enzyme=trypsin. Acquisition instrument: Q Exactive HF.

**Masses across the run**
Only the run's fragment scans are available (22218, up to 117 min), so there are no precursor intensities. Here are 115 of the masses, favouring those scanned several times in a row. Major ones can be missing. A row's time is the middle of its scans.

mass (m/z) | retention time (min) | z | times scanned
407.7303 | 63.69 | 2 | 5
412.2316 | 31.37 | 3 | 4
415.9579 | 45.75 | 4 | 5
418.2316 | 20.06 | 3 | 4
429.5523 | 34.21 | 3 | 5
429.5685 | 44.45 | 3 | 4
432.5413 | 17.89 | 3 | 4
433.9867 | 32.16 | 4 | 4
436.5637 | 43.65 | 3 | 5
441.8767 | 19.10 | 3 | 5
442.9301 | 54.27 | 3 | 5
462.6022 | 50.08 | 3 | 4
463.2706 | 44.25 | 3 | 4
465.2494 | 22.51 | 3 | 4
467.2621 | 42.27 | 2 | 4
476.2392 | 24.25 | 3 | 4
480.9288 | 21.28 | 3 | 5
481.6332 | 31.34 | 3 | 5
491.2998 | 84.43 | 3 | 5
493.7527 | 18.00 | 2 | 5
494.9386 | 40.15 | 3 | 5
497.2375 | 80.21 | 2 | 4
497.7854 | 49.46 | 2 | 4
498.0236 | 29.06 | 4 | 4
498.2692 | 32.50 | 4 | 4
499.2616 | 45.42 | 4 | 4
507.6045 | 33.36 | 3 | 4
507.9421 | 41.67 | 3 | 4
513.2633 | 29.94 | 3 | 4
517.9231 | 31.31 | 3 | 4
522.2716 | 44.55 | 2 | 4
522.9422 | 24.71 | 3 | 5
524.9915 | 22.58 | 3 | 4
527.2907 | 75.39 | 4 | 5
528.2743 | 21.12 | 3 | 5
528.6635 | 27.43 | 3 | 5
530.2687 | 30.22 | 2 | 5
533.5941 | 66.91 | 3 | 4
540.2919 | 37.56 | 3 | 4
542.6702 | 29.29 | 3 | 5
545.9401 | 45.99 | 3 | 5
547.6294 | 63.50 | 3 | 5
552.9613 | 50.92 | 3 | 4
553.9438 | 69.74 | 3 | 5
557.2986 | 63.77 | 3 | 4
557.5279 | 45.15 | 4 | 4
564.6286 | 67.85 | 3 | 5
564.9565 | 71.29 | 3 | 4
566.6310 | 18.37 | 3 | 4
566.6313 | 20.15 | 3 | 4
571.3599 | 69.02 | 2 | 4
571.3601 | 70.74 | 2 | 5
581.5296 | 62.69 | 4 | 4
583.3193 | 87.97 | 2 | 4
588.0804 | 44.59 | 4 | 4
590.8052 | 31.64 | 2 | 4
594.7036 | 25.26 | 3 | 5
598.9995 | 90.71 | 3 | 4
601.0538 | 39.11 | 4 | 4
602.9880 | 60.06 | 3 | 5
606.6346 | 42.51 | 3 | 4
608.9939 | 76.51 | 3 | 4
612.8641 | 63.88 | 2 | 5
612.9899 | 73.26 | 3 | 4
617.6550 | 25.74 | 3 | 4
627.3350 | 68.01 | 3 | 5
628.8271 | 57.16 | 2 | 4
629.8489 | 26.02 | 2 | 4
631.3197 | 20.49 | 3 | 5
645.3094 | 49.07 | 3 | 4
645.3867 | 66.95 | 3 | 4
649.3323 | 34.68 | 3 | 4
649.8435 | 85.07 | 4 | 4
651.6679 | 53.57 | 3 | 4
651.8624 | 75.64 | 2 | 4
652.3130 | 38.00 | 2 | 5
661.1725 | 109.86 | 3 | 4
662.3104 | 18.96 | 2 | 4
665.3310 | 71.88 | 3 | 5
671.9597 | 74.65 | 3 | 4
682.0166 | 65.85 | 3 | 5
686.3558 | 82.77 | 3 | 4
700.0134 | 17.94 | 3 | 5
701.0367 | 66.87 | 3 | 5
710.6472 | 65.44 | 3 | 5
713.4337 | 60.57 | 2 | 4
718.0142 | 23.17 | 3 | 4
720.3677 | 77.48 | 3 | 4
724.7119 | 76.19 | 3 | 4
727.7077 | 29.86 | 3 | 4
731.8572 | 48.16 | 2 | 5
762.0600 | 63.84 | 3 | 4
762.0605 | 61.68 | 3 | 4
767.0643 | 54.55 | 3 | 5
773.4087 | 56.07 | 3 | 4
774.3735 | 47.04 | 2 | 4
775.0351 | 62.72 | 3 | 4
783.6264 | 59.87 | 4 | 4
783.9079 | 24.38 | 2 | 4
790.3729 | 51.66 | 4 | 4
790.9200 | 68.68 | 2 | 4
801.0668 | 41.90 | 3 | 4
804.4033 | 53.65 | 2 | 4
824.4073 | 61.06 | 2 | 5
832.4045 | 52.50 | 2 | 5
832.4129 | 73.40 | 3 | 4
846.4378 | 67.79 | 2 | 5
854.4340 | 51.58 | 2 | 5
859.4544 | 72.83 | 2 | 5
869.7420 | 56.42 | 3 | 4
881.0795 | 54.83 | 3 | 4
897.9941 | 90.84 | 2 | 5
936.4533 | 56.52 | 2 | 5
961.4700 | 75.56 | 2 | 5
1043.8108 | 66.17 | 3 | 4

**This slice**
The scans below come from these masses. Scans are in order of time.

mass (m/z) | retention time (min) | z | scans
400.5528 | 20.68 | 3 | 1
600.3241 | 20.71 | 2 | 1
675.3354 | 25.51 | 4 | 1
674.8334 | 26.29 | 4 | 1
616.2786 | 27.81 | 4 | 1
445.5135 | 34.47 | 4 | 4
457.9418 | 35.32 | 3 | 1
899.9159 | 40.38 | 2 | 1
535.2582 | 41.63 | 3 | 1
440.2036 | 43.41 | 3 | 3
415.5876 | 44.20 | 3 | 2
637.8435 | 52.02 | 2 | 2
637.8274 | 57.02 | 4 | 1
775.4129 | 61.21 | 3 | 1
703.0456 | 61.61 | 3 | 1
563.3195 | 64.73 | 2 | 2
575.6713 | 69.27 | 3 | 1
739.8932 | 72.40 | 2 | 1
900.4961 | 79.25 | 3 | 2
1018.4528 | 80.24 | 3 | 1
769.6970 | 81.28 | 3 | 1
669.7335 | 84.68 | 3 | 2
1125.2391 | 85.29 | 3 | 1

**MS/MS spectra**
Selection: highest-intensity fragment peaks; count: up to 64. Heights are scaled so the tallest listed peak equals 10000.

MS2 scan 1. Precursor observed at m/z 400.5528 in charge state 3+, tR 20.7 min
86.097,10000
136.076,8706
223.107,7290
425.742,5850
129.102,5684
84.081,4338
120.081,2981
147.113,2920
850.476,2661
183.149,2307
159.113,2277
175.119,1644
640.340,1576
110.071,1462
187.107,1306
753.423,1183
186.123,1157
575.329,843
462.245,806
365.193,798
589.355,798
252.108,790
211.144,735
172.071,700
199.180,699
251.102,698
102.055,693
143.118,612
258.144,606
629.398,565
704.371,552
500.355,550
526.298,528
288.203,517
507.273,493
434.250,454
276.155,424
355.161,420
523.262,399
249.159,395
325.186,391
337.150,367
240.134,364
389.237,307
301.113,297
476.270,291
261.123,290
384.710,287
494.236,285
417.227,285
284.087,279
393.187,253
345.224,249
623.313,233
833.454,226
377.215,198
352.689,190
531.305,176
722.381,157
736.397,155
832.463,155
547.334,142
Annotated peaks:
y1: 147.113
y2: 276.155
y3: 389.237
y4: 526.298
y5: 640.340
y6: 753.423
y6++: 377.215
y7: 850.476
y7++: 425.742
y8++: 507.273
b2: 187.107
y1-H2O: 129.102
y2-H2O: 258.144
y5-NH3: 623.313
y6-NH3: 736.397
y7-H2O: 832.463
y7-NH3: 833.454
y7-NH3++: 417.227
a2: 159.113
int(PI-CO): 183.149
int(PI): 211.144
int(SY-CO): 223.107
int(SY): 251.102
int(NH): 252.108
int(YP): 261.123
int(PIN): 325.186
int(INH): 365.193
int(PINH): 462.245
int(NHIE): 494.236
int(PINHI): 575.329
int(PINHIE): 704.371
immonium K-NH3: 84.081
immonium L/I: 86.097
immonium E: 102.055
immonium H: 110.071
immonium Y: 136.076
Matches:
  VSYPINHIEK (very high)

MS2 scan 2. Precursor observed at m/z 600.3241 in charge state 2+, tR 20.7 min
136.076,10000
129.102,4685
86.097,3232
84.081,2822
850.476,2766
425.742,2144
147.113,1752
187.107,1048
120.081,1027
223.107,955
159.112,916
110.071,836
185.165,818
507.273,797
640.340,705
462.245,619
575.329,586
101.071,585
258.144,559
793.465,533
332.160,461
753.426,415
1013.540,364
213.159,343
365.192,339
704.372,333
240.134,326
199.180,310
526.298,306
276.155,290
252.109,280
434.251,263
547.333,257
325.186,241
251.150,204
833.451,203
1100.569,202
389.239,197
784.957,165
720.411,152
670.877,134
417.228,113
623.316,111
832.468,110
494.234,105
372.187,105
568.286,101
Same neutral mass as scan 1, at another charge and at about the same time. Recurring here: that scan's y2, y3, y4, y5, y6, y7, y7++ and y8++.
Annotated peaks:
y1: 147.113
y2: 276.155
y3: 389.239
y4: 526.298
y5: 640.340
y6: 753.426
y7: 850.476
y7++: 425.742
y8: 1013.540
y8++: 507.273
y9: 1100.569
b2: 187.107
y1-H2O: 129.102
y2-H2O: 258.144
y5-NH3: 623.316
y7-H2O: 832.468
y7-NH3: 833.451
y7-NH3++: 417.228
b3-H2O: 332.160
a2: 159.112
int(HI): 251.150
int(NH): 252.109
int(PIN): 325.186
int(INH): 365.192
int(PINH): 462.245
int(NHIE): 494.234
int(PINHI): 575.329
int(PINHIE): 704.372
immonium K-NH3: 84.081
immonium L/I: 86.097
immonium H: 110.071
immonium Y: 136.076
Matches:
  VSYPINHIEK (very high)

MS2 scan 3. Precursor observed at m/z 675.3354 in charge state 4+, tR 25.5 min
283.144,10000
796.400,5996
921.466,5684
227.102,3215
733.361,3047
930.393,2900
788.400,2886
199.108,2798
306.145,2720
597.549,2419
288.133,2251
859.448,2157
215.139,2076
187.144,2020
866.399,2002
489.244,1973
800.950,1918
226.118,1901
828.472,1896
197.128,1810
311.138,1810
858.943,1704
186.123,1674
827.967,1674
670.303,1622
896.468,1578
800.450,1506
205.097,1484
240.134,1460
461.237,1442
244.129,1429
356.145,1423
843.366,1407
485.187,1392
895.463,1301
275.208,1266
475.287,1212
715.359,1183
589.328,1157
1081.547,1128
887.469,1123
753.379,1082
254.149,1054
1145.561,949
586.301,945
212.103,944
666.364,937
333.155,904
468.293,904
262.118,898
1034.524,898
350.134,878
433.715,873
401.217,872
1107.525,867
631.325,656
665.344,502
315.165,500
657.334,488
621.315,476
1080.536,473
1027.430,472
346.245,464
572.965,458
Annotated peaks:
y2: 275.208
y3: 346.245
y4: 475.287
y6: 753.379
y8: 921.466
y8++: 461.237
y10: 1107.525
y16++: 858.943
y16+++: 572.965
y20++: 1080.536
b2: 311.138
a2: 283.144
int(PVG): 254.149
int(EGK): 315.165
int(AYD): 350.134
int(PEE): 356.145
int(PEEE): 485.187
int(PEEEGK): 670.303
y16++ 13C: 859.448
Matches:
  FYPEEEGKPVGIDKADPAYDEAKK as its M+2 isotope (high)

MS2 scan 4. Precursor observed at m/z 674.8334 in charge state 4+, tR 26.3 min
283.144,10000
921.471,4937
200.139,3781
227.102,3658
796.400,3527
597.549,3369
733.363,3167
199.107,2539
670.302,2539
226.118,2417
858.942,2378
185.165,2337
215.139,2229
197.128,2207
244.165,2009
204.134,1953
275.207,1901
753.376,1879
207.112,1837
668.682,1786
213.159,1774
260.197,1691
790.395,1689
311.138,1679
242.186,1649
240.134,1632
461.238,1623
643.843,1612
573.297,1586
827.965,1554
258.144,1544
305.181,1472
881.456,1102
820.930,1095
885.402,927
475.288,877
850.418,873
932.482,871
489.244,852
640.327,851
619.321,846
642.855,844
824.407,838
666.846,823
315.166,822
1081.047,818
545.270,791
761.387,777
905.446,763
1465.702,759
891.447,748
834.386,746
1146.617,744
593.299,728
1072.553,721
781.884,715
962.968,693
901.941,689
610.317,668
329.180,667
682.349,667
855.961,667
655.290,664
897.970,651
Annotated peaks:
y2: 275.207
y4: 475.288
y6: 753.376
y7: 824.407
y8: 921.471
y8++: 461.238
y16++: 858.942
y23+++: 850.418
b2: 311.138
y10-H2O++: 545.270
a2: 283.144
int(EGK): 315.166
int(EAK): 329.180
int(PEEEGK): 670.302
Matches:
  FYPEEEGKPVGIDKADPAYDEAKK (high)

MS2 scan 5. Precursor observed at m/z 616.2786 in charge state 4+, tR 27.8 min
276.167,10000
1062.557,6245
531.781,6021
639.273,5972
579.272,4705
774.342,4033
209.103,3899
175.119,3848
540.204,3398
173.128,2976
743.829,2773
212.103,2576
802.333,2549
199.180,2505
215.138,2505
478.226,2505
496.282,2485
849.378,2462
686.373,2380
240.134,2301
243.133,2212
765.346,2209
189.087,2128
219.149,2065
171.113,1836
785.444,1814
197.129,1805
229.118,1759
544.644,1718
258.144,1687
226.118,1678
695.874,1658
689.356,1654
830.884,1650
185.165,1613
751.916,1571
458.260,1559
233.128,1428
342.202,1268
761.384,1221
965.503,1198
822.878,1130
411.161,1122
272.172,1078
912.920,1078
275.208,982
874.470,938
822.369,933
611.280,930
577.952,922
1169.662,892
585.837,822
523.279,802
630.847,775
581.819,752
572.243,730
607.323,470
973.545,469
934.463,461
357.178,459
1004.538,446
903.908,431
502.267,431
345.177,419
Annotated peaks:
y1: 175.119
y2: 276.167
y4: 478.226
y5: 579.272
y6: 765.346
y13++: 774.342
y14++: 830.884
b2: 209.103
b4: 411.161
b5: 540.204
b6: 639.273
b7: 802.333
b13++: 743.829
b15++: 849.378
y14-NH3++: 822.369
y15-NH3++: 903.908
a6: 611.280
int(LG): 171.113
int(TS): 189.087
int(NP): 212.103
int(EV): 229.118
y14-NH3++ 13C: 822.878
Matches:
  HASDEVYLGERDNPNWTSDTR (very high)

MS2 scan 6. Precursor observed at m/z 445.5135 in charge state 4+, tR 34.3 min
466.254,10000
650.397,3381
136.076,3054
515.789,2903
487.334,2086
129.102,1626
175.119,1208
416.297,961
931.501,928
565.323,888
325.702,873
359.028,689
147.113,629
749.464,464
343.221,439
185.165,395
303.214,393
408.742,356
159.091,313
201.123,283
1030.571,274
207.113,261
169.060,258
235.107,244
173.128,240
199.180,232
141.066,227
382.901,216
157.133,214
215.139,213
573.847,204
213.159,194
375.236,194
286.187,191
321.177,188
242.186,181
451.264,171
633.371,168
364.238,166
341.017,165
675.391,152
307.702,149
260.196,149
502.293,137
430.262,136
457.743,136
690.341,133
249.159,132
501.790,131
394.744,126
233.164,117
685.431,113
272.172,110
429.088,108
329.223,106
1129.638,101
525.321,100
Annotated peaks:
y1: 147.113
y2: 303.214
y5: 650.397
y5++: 325.702
y6: 749.464
y6++: 375.236
b7++: 408.742
b9: 1030.571
b9++: 515.789
b10: 1129.638
b10++: 565.323
y1-H2O: 129.102
y2-NH3: 286.187
y5-NH3: 633.371
Matches:
  HPNILQLVDVFVTRK (high)

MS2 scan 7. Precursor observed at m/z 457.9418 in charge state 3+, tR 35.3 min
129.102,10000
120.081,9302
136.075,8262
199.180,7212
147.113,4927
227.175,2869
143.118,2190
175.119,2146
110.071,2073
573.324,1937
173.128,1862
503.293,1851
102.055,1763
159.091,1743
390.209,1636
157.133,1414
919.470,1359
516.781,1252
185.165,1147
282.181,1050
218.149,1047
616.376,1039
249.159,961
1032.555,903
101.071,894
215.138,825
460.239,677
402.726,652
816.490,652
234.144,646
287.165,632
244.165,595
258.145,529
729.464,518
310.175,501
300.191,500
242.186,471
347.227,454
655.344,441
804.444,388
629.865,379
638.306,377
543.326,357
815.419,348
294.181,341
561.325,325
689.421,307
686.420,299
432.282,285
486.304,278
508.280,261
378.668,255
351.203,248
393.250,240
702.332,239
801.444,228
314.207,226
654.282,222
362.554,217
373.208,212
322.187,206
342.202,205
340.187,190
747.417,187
Annotated peaks:
y1: 147.113
y2: 218.149
y4: 432.282
y5: 561.325
y6: 689.421
y7: 804.444
y7++: 402.726
y8: 919.470
y8++: 460.239
y9: 1032.555
y9++: 516.781
y10++: 573.324
y11++: 629.865
b2: 227.175
y1-H2O: 129.102
y3-NH3: 314.207
a2: 199.180
int(ILD): 342.202
immonium E: 102.055
Matches:
  ILILDDKETIAK (very high)

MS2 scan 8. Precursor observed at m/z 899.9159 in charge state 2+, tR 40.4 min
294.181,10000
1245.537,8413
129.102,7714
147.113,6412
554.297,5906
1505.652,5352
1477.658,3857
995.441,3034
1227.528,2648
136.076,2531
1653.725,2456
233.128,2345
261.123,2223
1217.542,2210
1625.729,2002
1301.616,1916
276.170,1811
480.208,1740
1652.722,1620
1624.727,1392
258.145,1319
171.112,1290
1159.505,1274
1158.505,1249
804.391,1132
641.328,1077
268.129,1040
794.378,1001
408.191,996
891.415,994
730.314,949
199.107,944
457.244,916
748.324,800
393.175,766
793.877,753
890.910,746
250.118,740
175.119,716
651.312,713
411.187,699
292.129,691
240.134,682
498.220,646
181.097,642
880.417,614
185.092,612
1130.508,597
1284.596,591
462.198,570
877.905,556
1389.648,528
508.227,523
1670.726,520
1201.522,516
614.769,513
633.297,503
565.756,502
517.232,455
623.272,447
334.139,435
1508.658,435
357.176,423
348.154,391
Annotated peaks:
y1: 147.113
y2: 294.181
y3: 457.244
y4: 554.297
y5: 641.328
y6: 804.391
y10: 1301.616
y10++: 651.312
y13++: 793.877
b4: 411.187
b5: 498.220
b8: 880.417
b9: 995.441
b10: 1158.505
b11: 1245.537
b11++: 623.272
b13: 1505.652
b14: 1652.722
y1-H2O: 129.102
y2-H2O: 276.170
y10-NH3: 1284.596
b3-H2O: 292.129
b4-H2O: 393.175
b5-H2O: 480.208
b11-H2O: 1227.528
a2: 185.092
a10: 1130.508
a11: 1217.542
a13: 1477.658
a14: 1624.727
prec-H2O++: 890.910
int(TP-CO): 171.112
int(TP-H2O): 181.097
int(TP): 199.107
int(PY-CO): 233.128
int(PY): 261.123
int(YSP): 348.154
int(PYF): 408.191
int(PERDYS): 748.324
immonium Y: 136.076
y13++ 13C: 794.378
prec-H2O++ 13C: 891.415
b10 13C: 1159.505
a14 13C: 1625.729
b14 13C: 1653.725
Matches:
  [-17.0265]-QTPTSPERDYSPYFK (very high)

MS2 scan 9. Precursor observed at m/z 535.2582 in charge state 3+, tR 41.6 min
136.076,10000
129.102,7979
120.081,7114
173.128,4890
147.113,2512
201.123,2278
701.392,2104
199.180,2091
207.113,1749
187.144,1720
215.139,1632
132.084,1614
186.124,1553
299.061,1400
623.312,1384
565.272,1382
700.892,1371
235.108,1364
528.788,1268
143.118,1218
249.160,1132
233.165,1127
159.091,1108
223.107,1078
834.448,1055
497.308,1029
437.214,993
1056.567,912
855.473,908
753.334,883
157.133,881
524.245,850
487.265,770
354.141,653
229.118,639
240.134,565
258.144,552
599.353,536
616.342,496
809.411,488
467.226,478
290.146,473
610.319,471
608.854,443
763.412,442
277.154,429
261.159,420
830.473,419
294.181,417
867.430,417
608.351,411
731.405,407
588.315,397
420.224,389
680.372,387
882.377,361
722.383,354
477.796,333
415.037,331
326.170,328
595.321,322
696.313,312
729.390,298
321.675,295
Annotated peaks:
y2: 290.146
y3: 437.214
y4: 565.272
y5: 696.313
y6: 753.334
y7: 882.377
b3: 354.141
b4: 467.226
b5: 524.245
b6: 623.312
b7: 722.383
a6: 595.321
immonium F: 120.081
Matches:
  DTHIGVVEGMQFDR (very high)

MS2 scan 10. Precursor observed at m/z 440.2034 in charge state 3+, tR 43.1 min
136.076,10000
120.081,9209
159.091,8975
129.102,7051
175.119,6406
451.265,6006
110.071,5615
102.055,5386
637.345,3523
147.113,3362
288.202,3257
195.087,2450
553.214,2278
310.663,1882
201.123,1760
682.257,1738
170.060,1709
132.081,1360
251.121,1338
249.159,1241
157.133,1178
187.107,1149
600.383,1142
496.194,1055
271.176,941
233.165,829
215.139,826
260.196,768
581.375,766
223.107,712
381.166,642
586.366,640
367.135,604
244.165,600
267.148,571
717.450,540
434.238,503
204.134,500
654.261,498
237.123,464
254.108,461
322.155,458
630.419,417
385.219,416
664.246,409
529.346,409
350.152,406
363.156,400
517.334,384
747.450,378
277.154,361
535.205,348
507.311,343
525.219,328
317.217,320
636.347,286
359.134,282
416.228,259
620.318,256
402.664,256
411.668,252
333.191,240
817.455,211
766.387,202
Annotated peaks:
y1: 175.119
y2: 288.202
y3: 451.265
y4: 637.345
y5: 766.387
b2: 195.087
b3: 381.166
b4: 496.194
b5: 553.214
b6: 682.257
y2-NH3: 271.176
y3-NH3: 434.238
y4-NH3: 620.318
y4-NH3++: 310.663
b3-H2O: 363.156
b5-H2O: 535.205
b6-H2O: 664.246
a5: 525.219
a6: 654.261
int(YL-CO): 249.159
int(YL): 277.154
int(WY-CO): 322.155
int(WY): 350.152
int(GWD): 359.134
immonium E: 102.055
immonium H: 110.071
immonium Y: 136.076
immonium W: 159.091
Matches:
  HGWDGEWYLR (very high)

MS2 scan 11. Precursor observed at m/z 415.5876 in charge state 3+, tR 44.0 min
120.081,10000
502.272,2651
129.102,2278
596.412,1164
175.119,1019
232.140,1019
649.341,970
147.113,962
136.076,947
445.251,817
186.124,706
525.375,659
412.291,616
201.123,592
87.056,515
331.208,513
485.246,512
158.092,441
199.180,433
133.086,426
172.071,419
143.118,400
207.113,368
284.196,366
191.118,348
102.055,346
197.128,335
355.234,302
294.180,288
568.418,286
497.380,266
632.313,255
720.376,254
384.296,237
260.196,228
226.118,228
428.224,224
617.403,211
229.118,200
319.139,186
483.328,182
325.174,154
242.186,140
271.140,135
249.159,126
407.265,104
Annotated peaks:
y1: 175.119
y2: 232.140
y3: 331.208
y4: 445.251
y5: 502.272
y6: 649.341
y6++: 325.174
y7: 720.376
b2: 242.186
b4: 412.291
b5: 525.375
b6: 596.412
y1-NH3: 158.092
y4-NH3: 428.224
y5-NH3: 485.246
y6-NH3: 632.313
a4: 384.296
a5: 497.380
a6: 568.418
int(GN): 172.071
int(GNV): 271.140
int(LGI): 284.196
int(FGN): 319.139
int(GILA): 355.234
immonium N: 87.056
immonium F: 120.081
Matches:
  KLGILAFGNVGR (very high)

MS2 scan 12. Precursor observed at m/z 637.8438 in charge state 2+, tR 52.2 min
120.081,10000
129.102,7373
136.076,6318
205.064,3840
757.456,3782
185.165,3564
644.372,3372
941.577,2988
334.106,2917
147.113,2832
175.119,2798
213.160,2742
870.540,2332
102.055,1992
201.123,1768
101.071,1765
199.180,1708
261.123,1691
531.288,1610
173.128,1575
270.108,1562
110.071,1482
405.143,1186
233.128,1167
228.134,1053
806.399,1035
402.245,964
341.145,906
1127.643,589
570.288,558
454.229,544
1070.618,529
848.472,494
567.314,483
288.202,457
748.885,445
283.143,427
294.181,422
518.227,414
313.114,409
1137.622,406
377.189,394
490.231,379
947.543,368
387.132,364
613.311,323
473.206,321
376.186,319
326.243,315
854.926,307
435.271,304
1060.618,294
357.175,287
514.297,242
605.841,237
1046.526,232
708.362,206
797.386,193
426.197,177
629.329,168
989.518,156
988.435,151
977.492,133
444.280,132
Annotated peaks:
y1: 175.119
y2: 288.202
y3: 402.245
y4: 531.288
y5: 644.372
y6: 757.456
y7: 870.540
y8: 941.577
y9: 1070.618
y10: 1127.643
b2: 205.064
b3: 334.106
b4: 405.143
b5: 518.227
b3-CH4SO: 270.108
b4-CH4SO: 341.145
b4-H2O: 387.132
b5-CH4SO: 454.229
b6-CH4SO: 567.314
a5: 490.231
prec-CH4SO++: 605.841
prec-NH3++: 629.329
int(LEN): 357.175
immonium E: 102.055
Matches:
  M[+15.9949]GEALLLENLR (very high)

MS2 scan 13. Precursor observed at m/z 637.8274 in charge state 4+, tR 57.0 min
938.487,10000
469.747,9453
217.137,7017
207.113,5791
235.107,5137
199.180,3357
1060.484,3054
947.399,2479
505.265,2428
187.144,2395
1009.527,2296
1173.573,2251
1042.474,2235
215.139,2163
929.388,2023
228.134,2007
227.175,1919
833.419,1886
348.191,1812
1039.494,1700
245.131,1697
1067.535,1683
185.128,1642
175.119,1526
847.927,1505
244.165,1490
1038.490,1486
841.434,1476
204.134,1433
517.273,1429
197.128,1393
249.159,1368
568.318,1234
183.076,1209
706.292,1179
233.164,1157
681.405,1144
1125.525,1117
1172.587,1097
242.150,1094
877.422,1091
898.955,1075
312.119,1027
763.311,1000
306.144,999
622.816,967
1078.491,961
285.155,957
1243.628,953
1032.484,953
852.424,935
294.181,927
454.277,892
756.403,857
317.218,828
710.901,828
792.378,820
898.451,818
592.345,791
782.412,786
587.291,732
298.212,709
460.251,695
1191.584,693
Annotated peaks:
y3: 317.218
y4: 454.277
y5: 568.318
y6: 681.405
y7: 841.434
y8: 938.487
y8++: 469.747
y9: 1009.527
y9++: 505.265
y10: 1172.587
y11: 1243.628
b10: 1078.491
b11: 1191.584
b2-H2O: 183.076
b3-H2O: 312.119
b6-H2O: 706.292
b7-H2O: 763.311
b9-H2O: 947.399
b10-H2O: 1060.484
b11-H2O: 1173.573
b11-H2O++: 587.291
int(IIA): 298.212
int(AYA): 306.144
int(IAY): 348.191
Matches:
  EAEAWHGPSIIIAYAPC[+57.0215]INHGLK as its M+1 isotope (very high)

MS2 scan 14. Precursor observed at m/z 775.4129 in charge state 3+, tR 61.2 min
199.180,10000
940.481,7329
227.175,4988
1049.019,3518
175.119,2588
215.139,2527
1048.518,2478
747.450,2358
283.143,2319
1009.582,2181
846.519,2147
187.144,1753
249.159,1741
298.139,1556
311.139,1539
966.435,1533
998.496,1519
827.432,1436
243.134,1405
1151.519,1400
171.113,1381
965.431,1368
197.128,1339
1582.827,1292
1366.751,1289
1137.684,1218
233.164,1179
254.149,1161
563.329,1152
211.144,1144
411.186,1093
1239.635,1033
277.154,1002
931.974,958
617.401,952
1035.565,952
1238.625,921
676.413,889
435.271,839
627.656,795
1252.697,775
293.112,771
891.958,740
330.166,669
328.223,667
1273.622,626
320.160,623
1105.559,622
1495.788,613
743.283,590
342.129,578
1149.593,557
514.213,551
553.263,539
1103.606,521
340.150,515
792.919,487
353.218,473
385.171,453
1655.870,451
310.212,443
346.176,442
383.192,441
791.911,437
Annotated peaks:
y1: 175.119
y3: 435.271
y4: 563.329
y5: 676.413
y6: 747.450
y7: 846.519
y8: 1009.582
y9: 1137.684
y10: 1252.697
y11: 1366.751
y12: 1495.788
y13: 1582.827
y13++: 791.911
y14++: 827.432
y15++: 891.958
y16++: 940.481
y18++: 1048.518
b2: 227.175
b3: 328.223
y16-NH3++: 931.974
b3-H2O: 310.212
a2: 199.180
int(VA): 171.113
int(LT-CO): 187.144
int(LT-H2O): 197.128
int(LT): 215.139
int(PEA): 298.139
int(LTD): 330.166
int(DPE): 342.129
int(PEAS): 385.171
int(PEASE): 514.213
y18++ 13C: 1049.019
Matches:
  ILTDPEASENDKYVALQFLR as its M+2 isotope (high)

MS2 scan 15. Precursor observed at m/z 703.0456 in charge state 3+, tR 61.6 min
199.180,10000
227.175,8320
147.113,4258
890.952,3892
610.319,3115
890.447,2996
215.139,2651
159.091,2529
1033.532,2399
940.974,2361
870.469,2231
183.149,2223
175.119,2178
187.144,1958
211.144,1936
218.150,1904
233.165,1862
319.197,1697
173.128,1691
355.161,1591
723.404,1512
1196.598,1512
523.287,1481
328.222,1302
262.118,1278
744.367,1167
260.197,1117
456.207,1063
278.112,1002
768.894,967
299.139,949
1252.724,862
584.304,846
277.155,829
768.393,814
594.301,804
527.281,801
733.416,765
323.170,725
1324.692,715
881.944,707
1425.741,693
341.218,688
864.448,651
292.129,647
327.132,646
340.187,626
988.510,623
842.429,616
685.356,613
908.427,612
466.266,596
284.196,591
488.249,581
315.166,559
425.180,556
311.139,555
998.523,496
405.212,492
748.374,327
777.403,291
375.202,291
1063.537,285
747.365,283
Annotated peaks:
y1: 147.113
y2: 218.150
y3: 319.197
y4: 466.266
y5: 523.287
y6: 610.319
y7: 723.404
y8: 870.469
y9: 1033.532
y10: 1196.598
y11: 1324.692
y12: 1425.741
y13++: 777.403
y15++: 890.447
y16++: 940.974
b2: 227.175
b3: 328.222
y13-H2O++: 768.393
y13-NH3++: 768.894
y15-NH3++: 881.944
y17-H2O++: 988.510
a2: 199.180
int(LT-CO): 187.144
int(LT): 215.139
int(SGF): 292.129
int(YY-CO): 299.139
int(YF): 311.139
int(YY): 327.132
int(PEQ): 355.161
int(FLSG): 405.212
int(TPEQ): 456.207
int(PEQTK): 584.304
int(PEQTKY): 747.365
y15++ 13C: 890.952
Matches:
  ILTPEQTKYYFLSGFTAK (very high)

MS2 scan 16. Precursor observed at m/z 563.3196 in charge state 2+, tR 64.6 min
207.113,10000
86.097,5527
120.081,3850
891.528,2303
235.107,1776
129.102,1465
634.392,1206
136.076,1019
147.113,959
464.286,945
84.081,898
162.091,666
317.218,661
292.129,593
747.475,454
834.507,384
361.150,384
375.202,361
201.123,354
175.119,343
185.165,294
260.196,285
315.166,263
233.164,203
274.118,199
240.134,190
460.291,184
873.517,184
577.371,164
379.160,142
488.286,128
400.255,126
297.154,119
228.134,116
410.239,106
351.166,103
Annotated peaks:
y1: 147.113
y2: 260.196
y3: 317.218
y4: 464.286
y5: 577.371
y6: 634.392
y7: 747.475
y8: 834.507
y9: 891.528
b2: 235.107
b3: 292.129
b4: 379.160
y1-H2O: 129.102
y9-H2O: 873.517
b3-H2O: 274.118
b4-H2O: 361.150
a2: 207.113
a4: 351.166
int(SI): 201.123
int(GSIG): 315.166
int(GIFG): 375.202
immonium K-NH3: 84.081
immonium L/I: 86.097
immonium F: 120.081
Matches:
  SFGSIGIFGIK (very high)

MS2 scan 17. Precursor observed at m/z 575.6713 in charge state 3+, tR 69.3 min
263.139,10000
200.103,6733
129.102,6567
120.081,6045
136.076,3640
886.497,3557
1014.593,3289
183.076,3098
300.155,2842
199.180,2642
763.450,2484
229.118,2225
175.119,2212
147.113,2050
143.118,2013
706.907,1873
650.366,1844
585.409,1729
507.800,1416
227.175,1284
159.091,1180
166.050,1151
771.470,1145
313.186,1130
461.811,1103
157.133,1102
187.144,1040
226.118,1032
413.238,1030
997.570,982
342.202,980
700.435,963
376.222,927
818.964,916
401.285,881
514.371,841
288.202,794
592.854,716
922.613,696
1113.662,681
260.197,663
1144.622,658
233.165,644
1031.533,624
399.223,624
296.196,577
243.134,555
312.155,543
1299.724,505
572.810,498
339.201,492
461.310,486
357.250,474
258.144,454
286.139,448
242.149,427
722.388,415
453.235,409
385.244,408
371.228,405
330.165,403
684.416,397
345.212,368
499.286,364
Annotated peaks:
y1: 175.119
y2: 288.202
y3: 401.285
y4: 514.371
y5: 585.409
y6: 700.435
y7: 771.470
y8: 886.497
y9: 1014.593
y9++: 507.800
y10: 1113.662
y11++: 592.854
y12: 1299.724
y12++: 650.366
y13++: 706.907
y14++: 763.450
b2: 200.103
b3: 313.186
y9-NH3: 997.570
y9-NH3++: 499.286
y15-NH3++: 818.964
b2-NH3: 183.076
int(DAV): 286.139
int(LDA): 300.155
int(LLD): 342.202
int(LDAV): 399.223
int(LLDA): 413.238
Matches:
  AQLLDAVKDADALIIR (very high)

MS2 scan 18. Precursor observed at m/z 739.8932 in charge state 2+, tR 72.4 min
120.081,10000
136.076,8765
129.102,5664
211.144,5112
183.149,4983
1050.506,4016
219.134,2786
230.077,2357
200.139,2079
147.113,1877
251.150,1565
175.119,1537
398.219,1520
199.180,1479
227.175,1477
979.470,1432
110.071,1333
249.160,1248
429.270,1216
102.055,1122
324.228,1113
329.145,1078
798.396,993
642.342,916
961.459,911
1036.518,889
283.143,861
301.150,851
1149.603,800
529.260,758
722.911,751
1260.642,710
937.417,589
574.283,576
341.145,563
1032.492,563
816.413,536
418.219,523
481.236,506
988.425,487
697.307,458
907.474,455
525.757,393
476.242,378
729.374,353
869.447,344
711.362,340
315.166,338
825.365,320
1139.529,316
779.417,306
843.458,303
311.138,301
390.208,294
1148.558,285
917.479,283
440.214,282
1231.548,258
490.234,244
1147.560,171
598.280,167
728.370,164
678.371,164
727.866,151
Annotated peaks:
y2: 219.134
y4: 429.270
b2: 251.150
b3: 398.219
b4: 529.260
b5: 642.342
b6: 729.374
b7: 816.413
b8: 979.470
b8++: 490.234
b9: 1050.506
b9++: 525.757
b10: 1147.560
b10++: 574.283
b11: 1260.642
b6-H2O: 711.362
b7-H2O: 798.396
b8-H2O: 961.459
b8-H2O++: 481.236
b9-H2O: 1032.492
int(PI-CO): 183.149
int(II-CO): 199.180
int(PI): 211.144
int(II): 227.175
int(PII): 324.228
immonium H: 110.071
immonium F: 120.081
immonium Y: 136.076
Matches:
  IHFMLSSYAPIIS (very high)

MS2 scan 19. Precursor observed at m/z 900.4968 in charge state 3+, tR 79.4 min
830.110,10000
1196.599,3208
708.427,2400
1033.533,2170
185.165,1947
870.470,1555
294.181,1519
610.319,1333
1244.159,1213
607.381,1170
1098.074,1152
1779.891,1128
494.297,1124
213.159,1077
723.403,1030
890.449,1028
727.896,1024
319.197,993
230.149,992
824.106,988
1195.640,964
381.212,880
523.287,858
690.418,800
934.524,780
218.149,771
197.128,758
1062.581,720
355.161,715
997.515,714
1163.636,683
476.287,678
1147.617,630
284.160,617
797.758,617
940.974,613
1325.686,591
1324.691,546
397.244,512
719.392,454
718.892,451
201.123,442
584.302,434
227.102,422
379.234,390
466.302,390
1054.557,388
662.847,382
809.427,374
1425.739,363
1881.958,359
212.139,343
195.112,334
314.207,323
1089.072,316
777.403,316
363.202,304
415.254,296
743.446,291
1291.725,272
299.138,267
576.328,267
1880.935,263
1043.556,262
Against scan 15, this peptide measures about 592.35 Da heavier. Recurring here: scan 15's y8, y9, y10, y11, y12, y13++, y15++ and y16++.
Annotated peaks:
y2: 218.149
y3: 319.197
y5: 523.287
y6: 610.319
y7: 723.403
y8: 870.470
y9: 1033.533
y10: 1196.599
y11: 1324.691
y11++: 662.847
y12: 1425.739
y13++: 777.403
y15: 1779.891
y15++: 890.449
y16: 1880.935
y16++: 940.974
y17++: 997.515
y21++: 1195.640
y22++: 1244.159
b2: 213.159
y2-NH3: 201.123
a2: 185.165
int(PVS): 284.160
int(PPV): 294.181
int(SIL): 314.207
int(PEQ): 355.161
int(PPVS): 381.212
int(PVSI): 397.244
int(SILT): 415.254
int(PPVSI): 494.297
int(PEQTK): 584.302
int(PPVSIL): 607.381
y11 13C: 1325.686
Matches:
  VLPPVSILTPEQTKYYFLSGFTAK (very high)

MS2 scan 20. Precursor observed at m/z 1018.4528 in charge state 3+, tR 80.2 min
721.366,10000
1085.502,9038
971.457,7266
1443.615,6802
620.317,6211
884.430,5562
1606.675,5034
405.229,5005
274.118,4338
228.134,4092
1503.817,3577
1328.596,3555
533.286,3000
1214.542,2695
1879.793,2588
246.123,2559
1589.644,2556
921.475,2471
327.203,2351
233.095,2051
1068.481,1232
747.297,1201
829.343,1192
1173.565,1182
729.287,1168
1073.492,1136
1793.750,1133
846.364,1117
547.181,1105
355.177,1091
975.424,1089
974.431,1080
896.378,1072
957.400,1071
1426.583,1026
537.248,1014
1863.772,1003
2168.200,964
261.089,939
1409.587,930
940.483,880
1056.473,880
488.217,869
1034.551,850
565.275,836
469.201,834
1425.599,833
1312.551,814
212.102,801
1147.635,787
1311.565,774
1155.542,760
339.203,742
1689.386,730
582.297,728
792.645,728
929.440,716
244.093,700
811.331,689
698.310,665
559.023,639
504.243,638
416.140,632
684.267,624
Annotated peaks:
y3: 405.229
y4: 533.286
y5: 620.317
y6: 721.366
y7: 884.430
y8: 971.457
y9: 1085.502
y10: 1214.542
y11: 1328.596
y12: 1443.615
y13: 1606.675
y15: 1879.793
b2: 261.089
b5: 547.181
b7: 747.297
b8: 846.364
b9: 974.431
b10: 1073.492
y9-NH3: 1068.481
y11-NH3: 1311.565
y12-H2O: 1425.599
y12-NH3: 1426.583
y13-NH3: 1589.644
b7-H2O: 729.287
b8-NH3: 829.343
b9-NH3: 957.400
b10-NH3: 1056.473
b11-NH3: 1155.542
a2: 233.095
int(VQ): 228.134
int(NE): 244.093
int(SW-CO): 246.123
int(SW): 274.118
int(VQV): 327.203
int(EDGN): 416.140
Matches:
  MEDGNSLVQVVSWYDNENSYTSQMVR as its M+2 isotope (very high)

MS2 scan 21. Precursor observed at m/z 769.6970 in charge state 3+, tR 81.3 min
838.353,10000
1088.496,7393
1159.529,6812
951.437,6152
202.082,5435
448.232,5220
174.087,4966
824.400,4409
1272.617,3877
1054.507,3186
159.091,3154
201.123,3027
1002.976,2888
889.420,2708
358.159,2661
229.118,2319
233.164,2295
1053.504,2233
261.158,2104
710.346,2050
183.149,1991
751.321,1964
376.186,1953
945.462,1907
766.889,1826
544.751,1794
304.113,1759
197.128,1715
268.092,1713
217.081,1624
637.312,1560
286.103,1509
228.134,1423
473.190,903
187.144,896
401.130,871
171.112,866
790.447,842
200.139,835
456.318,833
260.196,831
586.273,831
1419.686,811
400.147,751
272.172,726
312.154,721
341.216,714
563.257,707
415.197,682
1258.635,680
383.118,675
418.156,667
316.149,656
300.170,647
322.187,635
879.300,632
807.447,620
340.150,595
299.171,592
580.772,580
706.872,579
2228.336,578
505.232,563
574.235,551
Annotated peaks:
y4: 448.232
y5: 563.257
y7: 751.321
y8: 838.353
y9: 951.437
y10: 1088.496
y10++: 544.751
y11: 1159.529
y12: 1272.617
y13: 1419.686
y13++: 710.346
y14++: 766.889
y15++: 824.400
y17++: 945.462
y18++: 1002.976
y19++: 1053.504
b2: 202.082
b4: 418.156
b3-NH3: 286.103
b4-H2O: 400.147
b4-NH3: 401.130
a2: 174.087
int(IS): 201.123
int(TD): 217.081
int(DL): 229.118
int(LF-CO): 233.164
int(LF): 261.158
int(STD): 304.113
int(IAH): 322.187
int(DLE-H2O): 340.150
int(DLE): 358.159
int(DLF): 376.186
int(DLED): 473.190
int(EDLF): 505.232
Matches:
  NSTDLEDLFIAHISGMDAMAR (very high)

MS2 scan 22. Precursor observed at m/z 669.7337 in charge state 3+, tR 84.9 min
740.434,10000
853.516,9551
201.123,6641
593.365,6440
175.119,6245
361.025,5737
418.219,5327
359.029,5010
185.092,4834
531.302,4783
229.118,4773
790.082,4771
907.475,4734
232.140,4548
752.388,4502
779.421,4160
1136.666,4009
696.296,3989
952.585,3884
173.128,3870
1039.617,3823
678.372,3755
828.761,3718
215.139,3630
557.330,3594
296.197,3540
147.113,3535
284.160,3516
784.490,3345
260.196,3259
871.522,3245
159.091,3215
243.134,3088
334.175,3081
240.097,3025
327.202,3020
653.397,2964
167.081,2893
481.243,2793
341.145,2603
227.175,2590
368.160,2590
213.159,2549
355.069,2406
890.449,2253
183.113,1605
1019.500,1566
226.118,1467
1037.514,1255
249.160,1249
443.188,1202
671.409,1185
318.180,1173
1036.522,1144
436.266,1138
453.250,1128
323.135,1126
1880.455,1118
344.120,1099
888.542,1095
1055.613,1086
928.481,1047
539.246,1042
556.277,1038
Annotated peaks:
y1: 147.113
y2: 260.196
y5: 593.365
y6: 740.434
y7: 853.516
y8: 952.585
y9: 1039.617
y10: 1136.666
b6: 671.409
b7: 784.490
b8: 871.522
b8++: 436.266
b10: 1055.613
b6-H2O: 653.397
b6-H2O++: 327.202
int(PSV): 284.160
int(IFG): 318.180
int(GYL): 334.175
int(FGY): 368.160
int(IFGY): 481.243
Matches:
  KITNLTLSPSVIFGYLLK (very high)
Probably mixed in: LSLVNDGGVIEQTFLWGR [z=3] - y1 175.119, b2 201.123, y2 232.140, y3 418.219, y4 531.302, y5 678.372, y6 779.421, y7 907.475, y8 1036.522

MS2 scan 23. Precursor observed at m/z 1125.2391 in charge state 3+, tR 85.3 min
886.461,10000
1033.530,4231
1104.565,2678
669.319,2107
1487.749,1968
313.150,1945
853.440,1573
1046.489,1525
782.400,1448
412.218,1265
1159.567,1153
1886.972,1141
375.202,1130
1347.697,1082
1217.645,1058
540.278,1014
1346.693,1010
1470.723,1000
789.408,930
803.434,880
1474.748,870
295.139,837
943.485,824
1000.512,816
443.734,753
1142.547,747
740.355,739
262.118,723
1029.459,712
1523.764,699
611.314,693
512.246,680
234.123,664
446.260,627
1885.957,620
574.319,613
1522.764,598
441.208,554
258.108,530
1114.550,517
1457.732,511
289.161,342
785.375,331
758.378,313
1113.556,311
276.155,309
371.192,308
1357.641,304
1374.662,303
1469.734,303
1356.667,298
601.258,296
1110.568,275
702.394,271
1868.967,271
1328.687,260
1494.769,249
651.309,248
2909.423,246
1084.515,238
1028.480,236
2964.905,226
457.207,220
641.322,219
Annotated peaks:
y2: 276.155
y4: 446.260
y5: 574.319
y8: 789.408
y9: 886.461
y9++: 443.734
y10: 1033.530
y11: 1104.565
y12: 1217.645
y13: 1346.693
y14: 1474.748
y18: 1885.957
y18++: 943.485
b2: 262.118
b3: 375.202
b10: 1046.489
b11: 1159.567
b13: 1374.662
b14: 1487.749
y13-H2O: 1328.687
y14-NH3: 1457.732
b10-H2O: 1028.480
b10-NH3: 1029.459
b11-NH3: 1142.547
b13-NH3: 1357.641
b14-H2O: 1469.734
b14-NH3: 1470.723
b28-H2O: 2909.423
a2: 234.123
int(QE): 258.108
int(PSQ-H2O): 295.139
int(PSQ): 313.150
int(QEL): 371.192
int(PSQV): 412.218
int(PGSAQ): 441.208
int(QDNV): 457.207
int(PGSAQA): 512.246
int(PSQVQ): 540.278
int(PSQVQE): 669.319
y13 13C: 1347.697
y18 13C: 1886.972
Matches:
  NFLAGSQDNVISQIPSQVQELAFPGSAQAVEK as its M+1 isotope (high)

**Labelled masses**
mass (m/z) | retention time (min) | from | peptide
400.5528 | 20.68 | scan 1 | VSYPINHIEK
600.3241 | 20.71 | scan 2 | VSYPINHIEK
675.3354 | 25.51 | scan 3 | FYPEEEGKPVGIDKADPAYDEAKK as its M+2 isotope
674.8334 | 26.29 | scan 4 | FYPEEEGKPVGIDKADPAYDEAKK
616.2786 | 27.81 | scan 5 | HASDEVYLGERDNPNWTSDTR
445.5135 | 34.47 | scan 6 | HPNILQLVDVFVTRK
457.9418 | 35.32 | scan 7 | ILILDDKETIAK
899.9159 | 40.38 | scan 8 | [-17.0265]-QTPTSPERDYSPYFK
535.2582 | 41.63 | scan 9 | DTHIGVVEGMQFDR
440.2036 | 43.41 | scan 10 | HGWDGEWYLR
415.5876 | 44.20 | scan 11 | KLGILAFGNVGR
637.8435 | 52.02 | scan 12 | M[+15.9949]GEALLLENLR
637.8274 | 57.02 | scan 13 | EAEAWHGPSIIIAYAPC[+57.0215]INHGLK as its M+1 isotope
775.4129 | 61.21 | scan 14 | ILTDPEASENDKYVALQFLR as its M+2 isotope
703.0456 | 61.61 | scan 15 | ILTPEQTKYYFLSGFTAK
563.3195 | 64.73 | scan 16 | SFGSIGIFGIK
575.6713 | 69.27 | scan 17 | AQLLDAVKDADALIIR
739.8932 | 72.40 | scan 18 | IHFMLSSYAPIIS
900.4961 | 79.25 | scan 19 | VLPPVSILTPEQTKYYFLSGFTAK
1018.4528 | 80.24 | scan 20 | MEDGNSLVQVVSWYDNENSYTSQMVR as its M+2 isotope
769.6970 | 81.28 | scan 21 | NSTDLEDLFIAHISGMDAMAR
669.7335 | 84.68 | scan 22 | KITNLTLSPSVIFGYLLK
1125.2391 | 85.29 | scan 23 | NFLAGSQDNVISQIPSQVQELAFPGSAQAVEK as its M+1 isotope